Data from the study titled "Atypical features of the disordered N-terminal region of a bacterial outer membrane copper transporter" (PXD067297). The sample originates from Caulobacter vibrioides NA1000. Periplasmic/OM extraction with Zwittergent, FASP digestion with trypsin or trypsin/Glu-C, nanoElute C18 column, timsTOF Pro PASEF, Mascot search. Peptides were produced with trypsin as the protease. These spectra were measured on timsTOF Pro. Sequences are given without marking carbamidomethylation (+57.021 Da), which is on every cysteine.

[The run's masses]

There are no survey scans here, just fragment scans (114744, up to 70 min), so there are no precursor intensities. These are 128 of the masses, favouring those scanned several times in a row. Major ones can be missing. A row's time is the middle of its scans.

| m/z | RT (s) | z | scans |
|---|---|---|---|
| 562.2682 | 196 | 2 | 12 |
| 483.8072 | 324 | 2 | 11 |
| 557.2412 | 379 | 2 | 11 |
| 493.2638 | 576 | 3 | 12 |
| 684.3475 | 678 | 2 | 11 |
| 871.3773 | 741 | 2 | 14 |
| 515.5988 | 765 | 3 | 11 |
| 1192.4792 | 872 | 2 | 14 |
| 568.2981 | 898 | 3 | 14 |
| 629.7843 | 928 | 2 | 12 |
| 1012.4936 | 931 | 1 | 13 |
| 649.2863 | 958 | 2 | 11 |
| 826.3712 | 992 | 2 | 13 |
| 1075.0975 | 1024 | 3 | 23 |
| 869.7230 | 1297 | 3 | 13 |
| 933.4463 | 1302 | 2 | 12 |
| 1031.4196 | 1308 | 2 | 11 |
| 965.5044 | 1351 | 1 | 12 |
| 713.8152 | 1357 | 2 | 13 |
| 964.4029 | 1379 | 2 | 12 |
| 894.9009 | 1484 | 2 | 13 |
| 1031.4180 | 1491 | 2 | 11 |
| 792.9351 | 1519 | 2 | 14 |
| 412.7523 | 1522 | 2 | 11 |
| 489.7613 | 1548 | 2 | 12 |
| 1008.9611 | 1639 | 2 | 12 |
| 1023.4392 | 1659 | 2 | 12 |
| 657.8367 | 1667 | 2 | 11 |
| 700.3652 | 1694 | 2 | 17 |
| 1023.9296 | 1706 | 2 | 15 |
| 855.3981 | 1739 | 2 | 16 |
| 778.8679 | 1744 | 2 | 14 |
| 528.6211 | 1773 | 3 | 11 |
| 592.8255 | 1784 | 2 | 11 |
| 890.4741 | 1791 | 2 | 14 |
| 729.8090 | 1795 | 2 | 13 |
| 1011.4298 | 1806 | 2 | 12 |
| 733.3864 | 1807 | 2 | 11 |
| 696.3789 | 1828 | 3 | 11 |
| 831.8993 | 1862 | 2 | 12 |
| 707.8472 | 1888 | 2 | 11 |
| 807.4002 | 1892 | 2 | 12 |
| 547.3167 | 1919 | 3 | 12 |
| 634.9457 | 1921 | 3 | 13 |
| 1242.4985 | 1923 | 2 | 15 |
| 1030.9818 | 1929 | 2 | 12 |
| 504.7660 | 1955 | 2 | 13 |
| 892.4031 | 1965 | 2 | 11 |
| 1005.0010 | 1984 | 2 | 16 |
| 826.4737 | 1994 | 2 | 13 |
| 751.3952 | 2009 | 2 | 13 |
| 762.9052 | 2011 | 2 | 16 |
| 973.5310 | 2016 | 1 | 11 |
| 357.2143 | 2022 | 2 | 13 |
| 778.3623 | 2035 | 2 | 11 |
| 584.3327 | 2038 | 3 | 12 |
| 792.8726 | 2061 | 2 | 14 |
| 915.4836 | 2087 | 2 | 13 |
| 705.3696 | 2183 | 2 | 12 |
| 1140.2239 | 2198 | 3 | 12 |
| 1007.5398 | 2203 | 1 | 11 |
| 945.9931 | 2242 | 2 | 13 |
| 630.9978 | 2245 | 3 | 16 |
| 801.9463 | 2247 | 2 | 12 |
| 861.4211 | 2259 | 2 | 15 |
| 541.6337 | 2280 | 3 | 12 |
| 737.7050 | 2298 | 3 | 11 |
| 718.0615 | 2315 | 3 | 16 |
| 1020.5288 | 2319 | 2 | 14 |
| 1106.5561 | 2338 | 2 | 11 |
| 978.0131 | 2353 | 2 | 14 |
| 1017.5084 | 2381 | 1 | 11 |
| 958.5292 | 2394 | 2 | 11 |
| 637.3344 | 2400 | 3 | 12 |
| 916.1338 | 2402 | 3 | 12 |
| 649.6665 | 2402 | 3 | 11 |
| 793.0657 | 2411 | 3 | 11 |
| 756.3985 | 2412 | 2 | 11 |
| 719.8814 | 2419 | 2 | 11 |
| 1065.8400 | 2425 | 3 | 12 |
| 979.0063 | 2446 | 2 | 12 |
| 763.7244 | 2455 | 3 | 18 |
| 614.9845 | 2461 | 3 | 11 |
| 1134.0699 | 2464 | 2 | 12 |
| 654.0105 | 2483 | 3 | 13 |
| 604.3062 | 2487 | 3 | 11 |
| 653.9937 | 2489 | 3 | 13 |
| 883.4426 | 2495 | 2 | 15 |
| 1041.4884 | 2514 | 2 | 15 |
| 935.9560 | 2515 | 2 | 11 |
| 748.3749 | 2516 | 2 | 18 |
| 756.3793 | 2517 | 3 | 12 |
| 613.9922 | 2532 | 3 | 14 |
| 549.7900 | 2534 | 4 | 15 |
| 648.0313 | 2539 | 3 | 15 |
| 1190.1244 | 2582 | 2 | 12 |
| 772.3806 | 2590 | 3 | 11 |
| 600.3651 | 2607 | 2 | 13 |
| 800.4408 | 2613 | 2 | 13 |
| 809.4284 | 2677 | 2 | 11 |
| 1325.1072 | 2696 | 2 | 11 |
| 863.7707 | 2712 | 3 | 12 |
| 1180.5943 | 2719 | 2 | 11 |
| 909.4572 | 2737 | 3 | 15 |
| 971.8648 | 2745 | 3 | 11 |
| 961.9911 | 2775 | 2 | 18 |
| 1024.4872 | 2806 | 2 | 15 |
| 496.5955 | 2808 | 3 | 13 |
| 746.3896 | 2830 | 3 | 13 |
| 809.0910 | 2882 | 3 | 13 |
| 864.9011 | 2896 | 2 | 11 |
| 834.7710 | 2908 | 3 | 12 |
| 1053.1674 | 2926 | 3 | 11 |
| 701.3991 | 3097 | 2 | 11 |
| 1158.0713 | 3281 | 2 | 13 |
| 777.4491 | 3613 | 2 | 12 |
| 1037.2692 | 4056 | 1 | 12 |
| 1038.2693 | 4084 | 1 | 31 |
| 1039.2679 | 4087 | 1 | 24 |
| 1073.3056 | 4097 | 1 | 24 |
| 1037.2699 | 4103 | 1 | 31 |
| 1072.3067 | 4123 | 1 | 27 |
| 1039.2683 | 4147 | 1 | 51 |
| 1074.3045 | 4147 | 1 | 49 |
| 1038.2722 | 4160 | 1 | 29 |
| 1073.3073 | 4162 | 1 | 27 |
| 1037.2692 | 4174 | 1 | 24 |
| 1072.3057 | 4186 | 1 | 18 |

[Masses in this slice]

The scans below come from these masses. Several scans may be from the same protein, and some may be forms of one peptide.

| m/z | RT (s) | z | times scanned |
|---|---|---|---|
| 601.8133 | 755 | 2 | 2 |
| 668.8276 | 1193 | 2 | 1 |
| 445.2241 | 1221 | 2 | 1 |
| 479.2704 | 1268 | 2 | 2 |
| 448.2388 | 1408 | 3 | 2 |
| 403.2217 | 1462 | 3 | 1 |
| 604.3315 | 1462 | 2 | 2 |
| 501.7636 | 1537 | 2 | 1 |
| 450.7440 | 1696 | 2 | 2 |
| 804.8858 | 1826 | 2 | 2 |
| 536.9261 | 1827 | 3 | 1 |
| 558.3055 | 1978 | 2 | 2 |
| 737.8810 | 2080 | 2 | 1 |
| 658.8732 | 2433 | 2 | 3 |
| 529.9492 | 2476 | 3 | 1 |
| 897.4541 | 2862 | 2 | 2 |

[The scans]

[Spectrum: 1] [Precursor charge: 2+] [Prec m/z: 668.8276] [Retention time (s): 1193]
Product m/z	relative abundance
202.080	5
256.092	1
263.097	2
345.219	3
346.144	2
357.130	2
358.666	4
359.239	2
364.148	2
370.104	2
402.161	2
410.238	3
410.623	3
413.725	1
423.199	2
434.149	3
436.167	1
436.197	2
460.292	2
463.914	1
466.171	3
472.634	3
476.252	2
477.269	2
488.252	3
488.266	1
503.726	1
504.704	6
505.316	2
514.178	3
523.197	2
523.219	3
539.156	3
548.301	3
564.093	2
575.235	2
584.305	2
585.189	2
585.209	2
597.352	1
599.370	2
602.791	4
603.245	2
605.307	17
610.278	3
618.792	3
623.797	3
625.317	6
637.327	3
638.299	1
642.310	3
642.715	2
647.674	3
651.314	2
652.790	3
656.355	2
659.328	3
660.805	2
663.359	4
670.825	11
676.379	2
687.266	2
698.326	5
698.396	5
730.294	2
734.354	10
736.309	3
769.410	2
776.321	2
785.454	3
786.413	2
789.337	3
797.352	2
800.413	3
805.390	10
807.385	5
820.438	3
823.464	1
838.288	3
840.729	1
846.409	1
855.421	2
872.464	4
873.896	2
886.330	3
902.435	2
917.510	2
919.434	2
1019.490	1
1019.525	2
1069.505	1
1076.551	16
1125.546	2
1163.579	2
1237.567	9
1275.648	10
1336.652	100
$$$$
Matched peaks: none made
Ranking: no confident match
Part of the spectrum fits: VCGFSSTHTALR, charge 2, m/z 668.33; its peaks: 359.239 -> y3, 698.396 -> y6, 872.464 -> y8, 1019.525 -> y9, 1076.551 -> y10

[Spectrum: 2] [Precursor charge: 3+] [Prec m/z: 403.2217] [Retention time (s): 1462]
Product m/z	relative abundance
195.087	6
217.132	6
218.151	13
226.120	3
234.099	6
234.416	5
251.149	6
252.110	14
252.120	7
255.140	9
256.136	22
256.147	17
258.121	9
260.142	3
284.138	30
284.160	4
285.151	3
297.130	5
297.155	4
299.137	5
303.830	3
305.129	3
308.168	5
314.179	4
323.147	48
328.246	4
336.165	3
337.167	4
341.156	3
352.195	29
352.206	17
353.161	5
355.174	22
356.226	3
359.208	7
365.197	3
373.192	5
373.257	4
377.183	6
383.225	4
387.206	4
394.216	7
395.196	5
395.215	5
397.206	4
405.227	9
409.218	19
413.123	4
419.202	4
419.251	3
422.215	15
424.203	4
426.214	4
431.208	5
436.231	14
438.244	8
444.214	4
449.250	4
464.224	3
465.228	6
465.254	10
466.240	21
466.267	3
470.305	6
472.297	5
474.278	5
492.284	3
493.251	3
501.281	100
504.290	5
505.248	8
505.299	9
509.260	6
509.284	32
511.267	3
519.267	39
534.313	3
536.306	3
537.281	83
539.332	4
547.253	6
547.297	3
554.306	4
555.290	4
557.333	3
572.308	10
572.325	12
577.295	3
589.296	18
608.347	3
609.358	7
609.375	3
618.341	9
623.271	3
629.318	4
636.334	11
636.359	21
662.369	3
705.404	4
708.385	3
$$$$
Matched peaks: 218.151 -> y2, 501.281 -> y4, 251.149 -> y4++, 572.325 -> y5, 352.195 -> b3, 409.218 -> b4, 466.240 -> b5, 537.281 -> b6, 636.359 -> b7, 387.206 -> y3-NH3, 555.290 -> y5-NH3, 519.267 -> b6-H2O, 260.142 -> b6-H2O++, 618.341 -> b7-H2O, 509.284 -> a6, 252.110 -> int. HGG, 323.147 -> int. HGGA, 365.197 -> int. LHGG, 426.214 -> int. APWA
Ranking: {"TLHGGAVAPWAK": "99%"}
From: UvrABC system protein A (uvrA, A0A0H3CB72)

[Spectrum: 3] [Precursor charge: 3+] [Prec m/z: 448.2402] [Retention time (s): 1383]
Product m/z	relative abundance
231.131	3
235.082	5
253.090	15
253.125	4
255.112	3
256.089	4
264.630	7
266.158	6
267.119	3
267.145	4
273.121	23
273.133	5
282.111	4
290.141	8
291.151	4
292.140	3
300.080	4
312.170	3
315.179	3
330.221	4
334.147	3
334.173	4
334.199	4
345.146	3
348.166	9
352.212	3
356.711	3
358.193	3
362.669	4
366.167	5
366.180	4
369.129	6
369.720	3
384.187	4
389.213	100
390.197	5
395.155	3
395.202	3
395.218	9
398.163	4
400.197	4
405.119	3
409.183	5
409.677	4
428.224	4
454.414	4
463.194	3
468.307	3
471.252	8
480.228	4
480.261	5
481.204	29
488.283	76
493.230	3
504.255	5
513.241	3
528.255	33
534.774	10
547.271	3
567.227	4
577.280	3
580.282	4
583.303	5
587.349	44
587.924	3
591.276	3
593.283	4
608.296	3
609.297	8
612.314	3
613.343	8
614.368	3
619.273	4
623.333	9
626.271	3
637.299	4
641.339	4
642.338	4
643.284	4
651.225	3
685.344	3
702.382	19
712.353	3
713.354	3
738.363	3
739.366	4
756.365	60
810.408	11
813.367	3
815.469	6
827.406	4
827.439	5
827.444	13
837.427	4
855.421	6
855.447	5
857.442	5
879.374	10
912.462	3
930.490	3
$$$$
Matched peaks: 290.141 -> y2, 389.213 -> y3, 488.283 -> y4, 587.349 -> y5, 702.382 -> y6, 815.469 -> y7, 930.490 -> y8, 528.255 -> b4, 264.630 -> b4++, 641.339 -> b5, 756.365 -> b6, 855.447 -> b7, 428.224 -> b7++, 273.121 -> y2-NH3, 471.252 -> y4-NH3, 685.344 -> y6-NH3, 912.462 -> y8-H2O, 395.218 -> b3-H2O, 623.333 -> b5-H2O, 312.170 -> b5-H2O++, 738.363 -> b6-H2O, 837.427 -> b7-H2O, 613.343 -> a5, 827.439 -> a7, 266.158 -> int. KH, 481.204 -> int. HDID
Ranking: {"FKHDIDVVVDR": "99%"}
From: UvrABC system protein A (uvrA, A0A0H3CB72)

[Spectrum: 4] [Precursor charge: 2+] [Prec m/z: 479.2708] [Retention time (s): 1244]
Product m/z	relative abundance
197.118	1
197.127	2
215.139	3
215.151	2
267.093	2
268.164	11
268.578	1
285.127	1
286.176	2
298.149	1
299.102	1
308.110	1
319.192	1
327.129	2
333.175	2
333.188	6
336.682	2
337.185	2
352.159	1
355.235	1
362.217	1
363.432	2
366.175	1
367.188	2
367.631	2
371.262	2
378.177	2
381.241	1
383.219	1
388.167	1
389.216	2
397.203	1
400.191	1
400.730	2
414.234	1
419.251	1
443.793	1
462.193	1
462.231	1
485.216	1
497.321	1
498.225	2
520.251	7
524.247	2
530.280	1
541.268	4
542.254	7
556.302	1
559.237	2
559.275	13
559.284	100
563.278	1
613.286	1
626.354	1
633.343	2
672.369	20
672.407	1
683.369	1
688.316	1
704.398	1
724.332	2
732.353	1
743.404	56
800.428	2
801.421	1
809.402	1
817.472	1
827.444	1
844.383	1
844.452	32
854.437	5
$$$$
Matched peaks: 333.188 -> y3, 462.231 -> y4, 559.284 -> y5, 672.369 -> y6, 743.404 -> y7, 844.452 -> y8, 215.139 -> b2, 286.176 -> b3, 541.268 -> y5-H2O, 542.254 -> y5-NH3, 197.127 -> b2-H2O, 268.164 -> b3-H2O
Ranking: {"ITALPEGTR": "99%"}
From: UvrABC system protein A (uvrA, A0A0H3CB72)

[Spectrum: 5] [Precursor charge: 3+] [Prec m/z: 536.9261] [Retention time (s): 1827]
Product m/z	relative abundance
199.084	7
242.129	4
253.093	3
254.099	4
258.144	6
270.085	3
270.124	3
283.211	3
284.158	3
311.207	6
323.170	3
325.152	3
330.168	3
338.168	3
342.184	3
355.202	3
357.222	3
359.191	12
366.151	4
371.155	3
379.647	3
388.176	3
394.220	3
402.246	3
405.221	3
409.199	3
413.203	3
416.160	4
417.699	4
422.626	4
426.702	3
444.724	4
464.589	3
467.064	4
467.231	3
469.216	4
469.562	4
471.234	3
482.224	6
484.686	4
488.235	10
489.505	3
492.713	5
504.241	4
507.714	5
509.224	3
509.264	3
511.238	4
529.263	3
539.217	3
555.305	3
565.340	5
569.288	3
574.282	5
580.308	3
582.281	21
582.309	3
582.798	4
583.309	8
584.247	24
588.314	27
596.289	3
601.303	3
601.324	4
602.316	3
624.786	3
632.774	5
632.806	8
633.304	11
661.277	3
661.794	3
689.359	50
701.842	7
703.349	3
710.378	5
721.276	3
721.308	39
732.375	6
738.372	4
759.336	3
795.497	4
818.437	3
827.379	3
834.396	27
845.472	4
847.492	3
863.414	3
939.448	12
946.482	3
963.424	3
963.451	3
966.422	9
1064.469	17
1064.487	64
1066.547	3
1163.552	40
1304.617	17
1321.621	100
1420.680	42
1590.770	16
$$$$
Matched peaks: 469.216 -> y3, 584.247 -> y4, 721.308 -> y5, 834.396 -> y6, 417.699 -> y6++, 963.424 -> y7, 482.224 -> y7++, 1064.487 -> y8, 1163.552 -> y9, 582.281 -> y9++, 632.806 -> y10++, 1321.621 -> y11, 1420.680 -> y12, 1304.617 -> y11-NH3, 701.842 -> y12-H2O++, 253.093 -> int. HD, 258.144 -> int. TVG, 330.168 -> int. VTE, 359.191 -> int. TVGT, 633.304 -> y10++ isotope
Ranking: {"STVGTVTEIHDYMR": "99%"}
From: UvrABC system protein A (uvrA, A0A0H3CB72)

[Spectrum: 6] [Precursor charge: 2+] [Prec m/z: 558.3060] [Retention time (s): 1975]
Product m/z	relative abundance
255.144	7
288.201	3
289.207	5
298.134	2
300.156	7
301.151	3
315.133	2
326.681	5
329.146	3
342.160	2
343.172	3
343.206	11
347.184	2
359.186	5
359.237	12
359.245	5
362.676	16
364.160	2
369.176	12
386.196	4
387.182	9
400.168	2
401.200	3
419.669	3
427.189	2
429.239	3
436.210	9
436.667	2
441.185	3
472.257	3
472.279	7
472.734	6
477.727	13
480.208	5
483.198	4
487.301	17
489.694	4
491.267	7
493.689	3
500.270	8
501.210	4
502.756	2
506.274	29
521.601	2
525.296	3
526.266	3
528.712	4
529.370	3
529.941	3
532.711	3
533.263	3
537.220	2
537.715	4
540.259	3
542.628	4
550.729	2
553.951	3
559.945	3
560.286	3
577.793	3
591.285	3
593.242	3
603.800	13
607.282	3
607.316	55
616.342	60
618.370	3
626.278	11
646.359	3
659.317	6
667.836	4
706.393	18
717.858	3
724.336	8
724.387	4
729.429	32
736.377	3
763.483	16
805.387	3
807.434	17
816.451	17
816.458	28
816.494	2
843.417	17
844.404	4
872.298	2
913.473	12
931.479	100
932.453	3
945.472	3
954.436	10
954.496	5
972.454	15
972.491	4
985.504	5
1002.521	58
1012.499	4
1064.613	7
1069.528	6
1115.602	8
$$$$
Matched peaks: 288.201 -> y2, 359.237 -> y3, 487.301 -> y4, 616.342 -> y5, 729.429 -> y6, 816.458 -> y7, 931.479 -> y8, 1002.521 -> y9, 300.156 -> b3, 387.182 -> b4, 500.270 -> b5, 913.473 -> y8-H2O, 985.504 -> y9-NH3, 369.176 -> b4-H2O, 472.279 -> a5, 1115.602 -> prec, 329.146 -> int. EQA
Ranking: {"LADSIEQALR": "99%"}
From: UvrABC system protein A (uvrA, A0A0H3CB72)

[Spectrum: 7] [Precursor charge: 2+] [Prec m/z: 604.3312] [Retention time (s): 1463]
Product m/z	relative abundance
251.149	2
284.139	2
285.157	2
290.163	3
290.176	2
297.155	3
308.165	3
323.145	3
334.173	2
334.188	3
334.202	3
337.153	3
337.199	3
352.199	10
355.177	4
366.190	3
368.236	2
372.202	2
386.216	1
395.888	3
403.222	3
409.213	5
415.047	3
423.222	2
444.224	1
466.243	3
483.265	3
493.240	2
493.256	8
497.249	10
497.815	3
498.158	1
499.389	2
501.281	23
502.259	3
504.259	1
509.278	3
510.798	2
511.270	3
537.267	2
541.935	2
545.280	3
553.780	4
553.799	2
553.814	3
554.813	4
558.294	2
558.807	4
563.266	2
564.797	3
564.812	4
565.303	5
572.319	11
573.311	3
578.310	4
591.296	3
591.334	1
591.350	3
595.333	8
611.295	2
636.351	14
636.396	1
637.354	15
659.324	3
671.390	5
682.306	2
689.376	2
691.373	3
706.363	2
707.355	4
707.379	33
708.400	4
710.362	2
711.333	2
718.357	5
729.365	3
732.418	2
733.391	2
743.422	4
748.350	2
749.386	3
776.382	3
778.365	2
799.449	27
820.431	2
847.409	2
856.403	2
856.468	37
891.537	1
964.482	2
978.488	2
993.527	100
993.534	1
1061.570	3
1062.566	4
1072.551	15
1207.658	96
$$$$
The same neutral mass as scan 2, in a different charge state and at about the same time. Shared peaks include that scan's b3, b4, b5, b7, y4 and y5.
Matched peaks: 501.281 -> y4, 572.319 -> y5, 671.390 -> y6, 799.449 -> y8, 856.468 -> y9, 993.527 -> y10, 553.814 -> y11++, 352.199 -> b3, 409.213 -> b4, 466.243 -> b5, 537.267 -> b6, 636.351 -> b7, 707.379 -> b8, 1061.570 -> b11, 334.188 -> b3-H2O, 689.376 -> b8-H2O, 595.333 -> prec-H2O++, 1207.658 -> prec, 251.149 -> int. LH, 284.139 -> int. PW, 285.157 -> int. GGAV, 323.145 -> int. HGGA, 355.177 -> int. APW
Ranking: {"TLHGGAVAPWAK": "99%"}
From: UvrABC system protein A (uvrA, A0A0H3CB72)

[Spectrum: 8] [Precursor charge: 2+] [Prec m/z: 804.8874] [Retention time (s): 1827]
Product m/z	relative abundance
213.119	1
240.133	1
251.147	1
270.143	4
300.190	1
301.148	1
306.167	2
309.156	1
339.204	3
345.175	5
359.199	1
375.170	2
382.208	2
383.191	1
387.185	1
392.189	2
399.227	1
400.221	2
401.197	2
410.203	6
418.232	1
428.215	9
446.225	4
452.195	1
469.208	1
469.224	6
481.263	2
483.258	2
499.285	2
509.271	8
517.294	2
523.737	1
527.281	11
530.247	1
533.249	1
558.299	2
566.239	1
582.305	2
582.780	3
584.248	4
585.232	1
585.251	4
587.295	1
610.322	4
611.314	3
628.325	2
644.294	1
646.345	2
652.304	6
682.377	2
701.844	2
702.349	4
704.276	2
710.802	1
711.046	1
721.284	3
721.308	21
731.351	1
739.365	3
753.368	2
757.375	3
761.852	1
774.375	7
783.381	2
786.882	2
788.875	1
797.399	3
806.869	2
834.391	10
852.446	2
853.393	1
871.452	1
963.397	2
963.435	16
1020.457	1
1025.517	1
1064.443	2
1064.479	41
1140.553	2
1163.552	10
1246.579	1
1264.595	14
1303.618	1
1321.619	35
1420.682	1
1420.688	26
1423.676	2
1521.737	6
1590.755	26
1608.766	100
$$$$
Same neutral mass as scan 5, in a different charge state and at about the same time. The peaks in common include that scan's y4, y5, y6, y7, y8, y9, y11 and y12.
Matched peaks: 469.224 -> y3, 584.248 -> y4, 721.308 -> y5, 834.391 -> y6, 963.435 -> y7, 1064.479 -> y8, 1163.552 -> y9, 1264.595 -> y10, 1321.619 -> y11, 1420.688 -> y12, 1521.737 -> y13, 345.175 -> b4, 446.225 -> b5, 646.345 -> b7, 1025.517 -> b10, 1140.553 -> b11, 1303.618 -> b12, 452.195 -> y3-NH3, 566.239 -> y4-H2O, 704.276 -> y5-NH3, 523.737 -> y8-H2O++, 1246.579 -> y10-H2O, 701.844 -> y12-H2O++, 270.143 -> b3-H2O, 428.215 -> b5-H2O, 527.281 -> b6-H2O, 628.325 -> b7-H2O, 757.375 -> b8-H2O, 418.232 -> a5, 1608.766 -> prec
Ranking: {"STVGTVTEIHDYMR": "99%"}
From: UvrABC system protein A (uvrA, A0A0H3CB72)

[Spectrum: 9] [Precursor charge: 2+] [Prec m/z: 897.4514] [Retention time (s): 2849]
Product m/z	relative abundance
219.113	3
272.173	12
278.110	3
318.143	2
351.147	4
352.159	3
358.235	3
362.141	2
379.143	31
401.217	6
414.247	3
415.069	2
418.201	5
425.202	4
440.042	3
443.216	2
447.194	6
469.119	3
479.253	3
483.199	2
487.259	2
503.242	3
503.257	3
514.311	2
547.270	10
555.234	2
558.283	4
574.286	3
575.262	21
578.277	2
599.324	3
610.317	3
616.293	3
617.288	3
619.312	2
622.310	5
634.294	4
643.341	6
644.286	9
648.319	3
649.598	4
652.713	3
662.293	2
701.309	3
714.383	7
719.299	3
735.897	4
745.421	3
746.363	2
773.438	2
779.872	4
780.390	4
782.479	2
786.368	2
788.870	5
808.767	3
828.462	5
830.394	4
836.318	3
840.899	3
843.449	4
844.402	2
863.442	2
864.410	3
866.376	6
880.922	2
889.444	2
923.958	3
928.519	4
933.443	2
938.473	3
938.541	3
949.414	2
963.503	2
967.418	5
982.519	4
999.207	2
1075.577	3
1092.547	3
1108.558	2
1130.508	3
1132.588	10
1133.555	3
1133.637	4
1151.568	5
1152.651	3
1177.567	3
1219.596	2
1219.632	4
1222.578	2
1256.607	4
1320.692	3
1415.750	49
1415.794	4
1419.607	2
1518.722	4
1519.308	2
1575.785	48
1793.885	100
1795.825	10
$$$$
Matched peaks: 272.173 -> y2, 401.217 -> y3, 643.341 -> y5, 714.383 -> y6, 928.519 -> y8, 1075.577 -> y9, 1132.588 -> y10, 1219.632 -> y11, 610.317 -> y11++, 1415.750 -> y13, 1575.785 -> y14, 219.113 -> b2, 379.143 -> b3, 575.262 -> b5, 662.293 -> b6, 866.376 -> b8, 967.418 -> b9, 1151.568 -> b11, 558.283 -> y10-NH3++, 779.872 -> y14-NH3++, 644.286 -> b6-H2O, 701.309 -> b7-H2O, 949.414 -> b9-H2O, 1133.555 -> b11-H2O, 351.147 -> a3, 547.270 -> a5, 1793.885 -> prec, 443.216 -> int. AEIE
Ranking: {"FACPVSGFTIAEIEPR": "99%"}
From: UvrABC system protein A (uvrA, A0A0H3CB72)

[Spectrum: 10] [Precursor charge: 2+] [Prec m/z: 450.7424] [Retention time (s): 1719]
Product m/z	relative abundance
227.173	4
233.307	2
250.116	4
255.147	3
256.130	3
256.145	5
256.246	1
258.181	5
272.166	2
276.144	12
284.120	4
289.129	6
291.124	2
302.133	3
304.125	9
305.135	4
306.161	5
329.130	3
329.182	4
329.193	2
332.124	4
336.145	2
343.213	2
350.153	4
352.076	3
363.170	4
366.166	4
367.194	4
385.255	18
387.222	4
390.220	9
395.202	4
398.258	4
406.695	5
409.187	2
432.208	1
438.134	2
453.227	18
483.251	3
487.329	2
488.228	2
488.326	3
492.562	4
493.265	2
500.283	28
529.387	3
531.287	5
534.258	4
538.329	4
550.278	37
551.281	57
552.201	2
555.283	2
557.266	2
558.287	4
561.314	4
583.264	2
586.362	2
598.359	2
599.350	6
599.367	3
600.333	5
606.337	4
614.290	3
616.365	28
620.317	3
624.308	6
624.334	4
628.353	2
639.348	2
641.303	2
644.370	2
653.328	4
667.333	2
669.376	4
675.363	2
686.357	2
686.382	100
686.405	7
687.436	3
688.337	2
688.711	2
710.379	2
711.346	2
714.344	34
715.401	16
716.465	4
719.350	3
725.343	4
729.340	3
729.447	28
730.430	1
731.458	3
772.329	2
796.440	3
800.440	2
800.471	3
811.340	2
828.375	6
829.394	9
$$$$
Matched peaks: 385.255 -> y3, 500.283 -> y4, 599.350 -> y5, 686.382 -> y6, 302.133 -> b3, 255.147 -> y2-NH3, 483.251 -> y4-NH3, 284.120 -> b3-H2O
Ranking: {"DVSVDIPR": "95%"}
From: UvrABC system protein A (uvrA, A0A0H3CB72)

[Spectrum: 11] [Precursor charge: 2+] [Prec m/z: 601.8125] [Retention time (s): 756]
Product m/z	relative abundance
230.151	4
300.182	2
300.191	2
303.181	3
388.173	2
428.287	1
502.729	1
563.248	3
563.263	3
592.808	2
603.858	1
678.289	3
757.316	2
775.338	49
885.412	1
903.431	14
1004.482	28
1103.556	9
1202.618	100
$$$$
Matched peaks: 303.181 -> y2, 563.263 -> y4, 678.289 -> y5, 775.338 -> y6, 388.173 -> y6++, 903.431 -> y7, 1004.482 -> y8, 1103.556 -> y9, 300.191 -> b3, 428.287 -> b4, 757.316 -> y6-H2O, 885.412 -> y7-H2O, 592.808 -> prec-H2O++, 1202.618 -> prec, 230.151 -> int. TK
Ranking: {"VVTKPDMEQR": "99%"}
From: UvrABC system protein A (uvrA, A0A0H3CB72)

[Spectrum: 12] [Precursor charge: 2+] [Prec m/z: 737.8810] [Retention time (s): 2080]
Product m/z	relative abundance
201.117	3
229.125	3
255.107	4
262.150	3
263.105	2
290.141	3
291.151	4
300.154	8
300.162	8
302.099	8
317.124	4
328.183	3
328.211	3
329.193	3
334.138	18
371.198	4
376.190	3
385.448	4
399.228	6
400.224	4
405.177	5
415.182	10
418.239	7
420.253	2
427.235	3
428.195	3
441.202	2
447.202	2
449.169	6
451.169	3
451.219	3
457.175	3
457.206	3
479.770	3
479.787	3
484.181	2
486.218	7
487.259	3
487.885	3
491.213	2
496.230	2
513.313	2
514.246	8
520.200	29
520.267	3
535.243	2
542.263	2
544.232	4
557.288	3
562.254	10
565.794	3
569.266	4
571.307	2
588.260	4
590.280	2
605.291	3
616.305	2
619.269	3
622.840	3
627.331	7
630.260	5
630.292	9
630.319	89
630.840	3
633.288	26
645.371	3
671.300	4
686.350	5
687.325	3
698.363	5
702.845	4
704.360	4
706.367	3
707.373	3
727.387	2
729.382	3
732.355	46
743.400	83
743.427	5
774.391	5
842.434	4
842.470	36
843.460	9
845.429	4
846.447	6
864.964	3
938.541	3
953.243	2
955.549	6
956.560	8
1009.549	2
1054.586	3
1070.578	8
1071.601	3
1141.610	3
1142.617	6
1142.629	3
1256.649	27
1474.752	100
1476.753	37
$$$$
Matched peaks: 290.141 -> y2, 418.239 -> y3, 630.319 -> y5, 743.400 -> y6, 842.470 -> y7, 955.549 -> y8, 1070.578 -> y9, 1141.610 -> y10, 571.307 -> y10++, 1256.649 -> y11, 334.138 -> b3, 405.177 -> b4, 520.200 -> b5, 633.288 -> b6, 732.355 -> b7, 845.429 -> b8, 400.224 -> y3-H2O, 938.541 -> y8-NH3, 605.291 -> a6, 704.360 -> a7, 1474.752 -> prec, 300.154 -> int. ADL, 302.099 -> int. DAD, 328.183 -> int. DLV, 415.182 -> int. DADL
Ranking: {"AFDADLVIPDKDR": "99%"}
From: UvrABC system protein A (uvrA, A0A0H3CB72)

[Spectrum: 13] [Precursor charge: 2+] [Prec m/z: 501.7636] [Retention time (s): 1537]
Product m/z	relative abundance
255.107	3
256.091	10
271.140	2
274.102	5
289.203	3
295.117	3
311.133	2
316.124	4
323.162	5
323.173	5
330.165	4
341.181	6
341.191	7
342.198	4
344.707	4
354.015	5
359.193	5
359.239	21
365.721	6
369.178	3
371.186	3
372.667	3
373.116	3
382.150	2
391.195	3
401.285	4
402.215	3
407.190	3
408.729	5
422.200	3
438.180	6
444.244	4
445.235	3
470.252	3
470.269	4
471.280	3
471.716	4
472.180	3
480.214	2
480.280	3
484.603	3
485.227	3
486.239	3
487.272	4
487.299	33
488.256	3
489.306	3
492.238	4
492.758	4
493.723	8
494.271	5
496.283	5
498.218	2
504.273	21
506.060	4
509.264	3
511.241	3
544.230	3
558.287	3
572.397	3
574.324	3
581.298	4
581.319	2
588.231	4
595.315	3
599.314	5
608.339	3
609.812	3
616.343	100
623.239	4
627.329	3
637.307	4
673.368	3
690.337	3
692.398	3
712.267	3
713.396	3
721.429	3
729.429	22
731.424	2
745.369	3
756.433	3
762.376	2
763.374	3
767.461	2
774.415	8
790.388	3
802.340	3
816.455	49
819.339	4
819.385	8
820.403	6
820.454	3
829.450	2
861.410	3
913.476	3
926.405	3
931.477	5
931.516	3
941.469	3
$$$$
Relative to scan 6, this peptide measures about 113.08 Da lighter. Recurring here: scan 6's y3, y4, y5, y6, y7 and y8. Moved by the same mass: scan 6's b4 to 274.102 (b3 here).
Matched peaks: 359.239 -> y3, 487.299 -> y4, 616.343 -> y5, 729.429 -> y6, 816.455 -> y7, 408.729 -> y7++, 931.477 -> y8, 274.102 -> b3, 470.269 -> y4-NH3, 599.314 -> y5-NH3, 913.476 -> y8-H2O, 256.091 -> b3-H2O, 369.178 -> b4-H2O, 498.218 -> b5-H2O, 492.758 -> prec-H2O++, 330.165 -> int. SIE
Ranking: {"ADSIEQALR": "99%"}
From: UvrABC system protein A (uvrA, A0A0H3CB72)

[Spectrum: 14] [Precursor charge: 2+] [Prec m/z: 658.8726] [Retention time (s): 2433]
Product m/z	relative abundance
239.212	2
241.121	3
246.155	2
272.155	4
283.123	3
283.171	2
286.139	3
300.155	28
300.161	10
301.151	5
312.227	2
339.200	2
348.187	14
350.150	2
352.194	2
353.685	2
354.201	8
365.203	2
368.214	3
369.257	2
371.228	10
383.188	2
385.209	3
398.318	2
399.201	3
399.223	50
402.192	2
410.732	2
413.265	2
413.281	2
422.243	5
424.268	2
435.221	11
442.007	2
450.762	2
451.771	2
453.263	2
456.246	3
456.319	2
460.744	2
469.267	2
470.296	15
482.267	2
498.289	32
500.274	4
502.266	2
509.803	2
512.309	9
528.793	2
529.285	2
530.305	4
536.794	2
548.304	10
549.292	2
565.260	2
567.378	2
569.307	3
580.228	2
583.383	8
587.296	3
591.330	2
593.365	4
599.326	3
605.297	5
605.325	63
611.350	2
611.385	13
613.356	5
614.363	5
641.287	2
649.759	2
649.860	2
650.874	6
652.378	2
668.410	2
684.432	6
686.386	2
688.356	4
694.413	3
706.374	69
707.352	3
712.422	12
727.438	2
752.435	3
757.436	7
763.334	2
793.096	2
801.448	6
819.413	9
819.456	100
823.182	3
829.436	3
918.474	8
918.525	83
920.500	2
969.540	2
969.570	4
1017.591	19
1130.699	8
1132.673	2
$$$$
Matched peaks: 348.187 -> y4, 435.221 -> y5, 548.304 -> y6, 605.325 -> y7, 706.374 -> y8, 353.685 -> y8++, 819.456 -> y9, 918.525 -> y10, 1017.591 -> y11, 300.155 -> b3, 399.223 -> b4, 498.289 -> b5, 712.422 -> b7, 969.570 -> b10, 688.356 -> y8-H2O, 801.448 -> y9-H2O, 450.762 -> y10-H2O++, 593.365 -> b6-H2O, 694.413 -> b7-H2O, 371.228 -> a4, 470.296 -> a5, 684.432 -> a7, 649.860 -> prec-H2O++, 312.227 -> int. LVV
Ranking: {"GELVVLTGLSGSGK": "99%"}
From: UvrABC system protein A (uvrA, A0A0H3CB72)

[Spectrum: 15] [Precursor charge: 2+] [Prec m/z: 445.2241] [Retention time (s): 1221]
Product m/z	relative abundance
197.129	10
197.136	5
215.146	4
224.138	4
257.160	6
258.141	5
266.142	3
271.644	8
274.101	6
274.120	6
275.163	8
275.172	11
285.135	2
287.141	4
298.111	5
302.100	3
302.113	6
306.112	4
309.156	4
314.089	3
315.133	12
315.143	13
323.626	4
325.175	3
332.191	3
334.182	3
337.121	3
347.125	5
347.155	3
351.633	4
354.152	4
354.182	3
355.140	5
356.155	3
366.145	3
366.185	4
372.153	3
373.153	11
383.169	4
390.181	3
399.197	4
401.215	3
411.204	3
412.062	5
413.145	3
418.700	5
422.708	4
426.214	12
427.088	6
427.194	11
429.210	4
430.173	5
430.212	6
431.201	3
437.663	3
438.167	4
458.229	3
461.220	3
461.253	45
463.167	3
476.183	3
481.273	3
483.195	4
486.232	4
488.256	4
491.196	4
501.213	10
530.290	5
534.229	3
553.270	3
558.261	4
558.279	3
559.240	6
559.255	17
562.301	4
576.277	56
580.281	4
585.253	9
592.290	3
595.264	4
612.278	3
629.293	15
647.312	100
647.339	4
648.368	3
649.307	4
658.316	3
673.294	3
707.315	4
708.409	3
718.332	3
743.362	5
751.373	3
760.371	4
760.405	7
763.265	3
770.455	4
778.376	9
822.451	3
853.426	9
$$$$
Matched peaks: 275.172 -> y2, 461.253 -> y3, 576.277 -> y4, 647.312 -> y5, 760.405 -> y6, 257.160 -> y2-H2O, 258.141 -> y2-NH3, 558.261 -> y4-H2O, 559.255 -> y4-NH3, 629.293 -> y5-H2O, 743.362 -> y6-NH3, 373.153 -> int. ADW, 430.173 -> int. DWQ, 486.232 -> int. IADW, 501.213 -> int. ADWQ
Ranking: {"EIADWQK": "98%"}
From: UvrABC system protein A (uvrA, A0A0H3CB72)

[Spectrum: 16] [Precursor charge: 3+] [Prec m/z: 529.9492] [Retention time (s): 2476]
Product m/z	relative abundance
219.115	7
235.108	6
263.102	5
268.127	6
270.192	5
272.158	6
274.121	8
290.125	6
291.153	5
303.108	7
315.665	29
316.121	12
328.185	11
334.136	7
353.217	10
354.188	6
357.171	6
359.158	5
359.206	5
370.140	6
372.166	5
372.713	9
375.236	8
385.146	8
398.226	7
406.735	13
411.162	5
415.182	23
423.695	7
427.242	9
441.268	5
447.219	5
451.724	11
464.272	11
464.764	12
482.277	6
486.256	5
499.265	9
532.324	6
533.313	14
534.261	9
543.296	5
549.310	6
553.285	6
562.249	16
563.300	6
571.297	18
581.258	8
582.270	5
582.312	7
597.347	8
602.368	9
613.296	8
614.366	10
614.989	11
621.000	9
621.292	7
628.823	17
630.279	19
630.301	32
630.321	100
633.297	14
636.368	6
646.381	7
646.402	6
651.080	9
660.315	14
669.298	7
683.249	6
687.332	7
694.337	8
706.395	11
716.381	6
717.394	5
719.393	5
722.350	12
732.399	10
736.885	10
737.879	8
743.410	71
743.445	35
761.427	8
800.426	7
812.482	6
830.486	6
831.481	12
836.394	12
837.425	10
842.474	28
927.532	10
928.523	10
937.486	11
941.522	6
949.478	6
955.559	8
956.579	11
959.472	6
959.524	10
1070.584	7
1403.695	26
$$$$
Against scan 12, this peptide measures about 113.08 Da heavier. Recurring here: scan 12's y5, y6, y7, y8 and y9. Moved by the same mass: that scan's b3 to 447.219 (b4 here).
Matched peaks: 630.321 -> y5, 315.665 -> y5++, 743.410 -> y6, 842.474 -> y7, 955.559 -> y8, 1070.584 -> y9, 628.823 -> y11++, 1403.695 -> y12, 737.879 -> y13++, 447.219 -> b4, 633.297 -> b6, 613.296 -> y5-NH3, 328.185 -> int. DLV, 359.158 -> int. DKD, 415.182 -> int. DADL, 441.268 -> int. DLVI
Ranking: {"LAFDADLVIPDKDR": "99%"}
From: UvrABC system protein A (uvrA, A0A0H3CB72)
Further peaks fit a co-eluting peptide: MPSPLMAALK, charge 2, m/z 529.79; its peaks: 533.313 -> y5, 743.445 -> y7, 830.486 -> y8, 927.532 -> y9

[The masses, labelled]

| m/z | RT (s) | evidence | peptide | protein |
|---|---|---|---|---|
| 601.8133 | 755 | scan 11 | VVTKPDMEQR | uvrA |
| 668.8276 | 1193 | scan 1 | not assigned | - |
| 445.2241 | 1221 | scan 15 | EIADWQK | uvrA |
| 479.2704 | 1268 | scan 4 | ITALPEGTR | uvrA |
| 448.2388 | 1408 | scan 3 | FKHDIDVVVDR | uvrA |
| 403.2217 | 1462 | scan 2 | TLHGGAVAPWAK | uvrA |
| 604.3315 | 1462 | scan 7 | TLHGGAVAPWAK | uvrA |
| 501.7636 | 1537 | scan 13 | ADSIEQALR | uvrA |
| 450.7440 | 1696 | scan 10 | DVSVDIPR | uvrA |
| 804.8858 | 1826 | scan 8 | STVGTVTEIHDYMR | uvrA |
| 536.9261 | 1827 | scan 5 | STVGTVTEIHDYMR | uvrA |
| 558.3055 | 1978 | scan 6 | LADSIEQALR | uvrA |
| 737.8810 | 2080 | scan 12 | AFDADLVIPDKDR | uvrA |
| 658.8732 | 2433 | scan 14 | GELVVLTGLSGSGK | uvrA |
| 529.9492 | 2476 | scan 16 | LAFDADLVIPDKDR | uvrA |
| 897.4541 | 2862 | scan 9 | FACPVSGFTIAEIEPR | uvrA |

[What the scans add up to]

- Scans 2, 3, 4, 5, 6, 7, 8, 9, 10, 11, 12, 13, 14, 15 and 16: 13 peptides of UvrABC system protein A (uvrA, A0A0H3CB72). These scans cover residues 20-41, 100-113, 143-151, 169-175, 200-230, 259-274 and 295-320 of its 968 residues.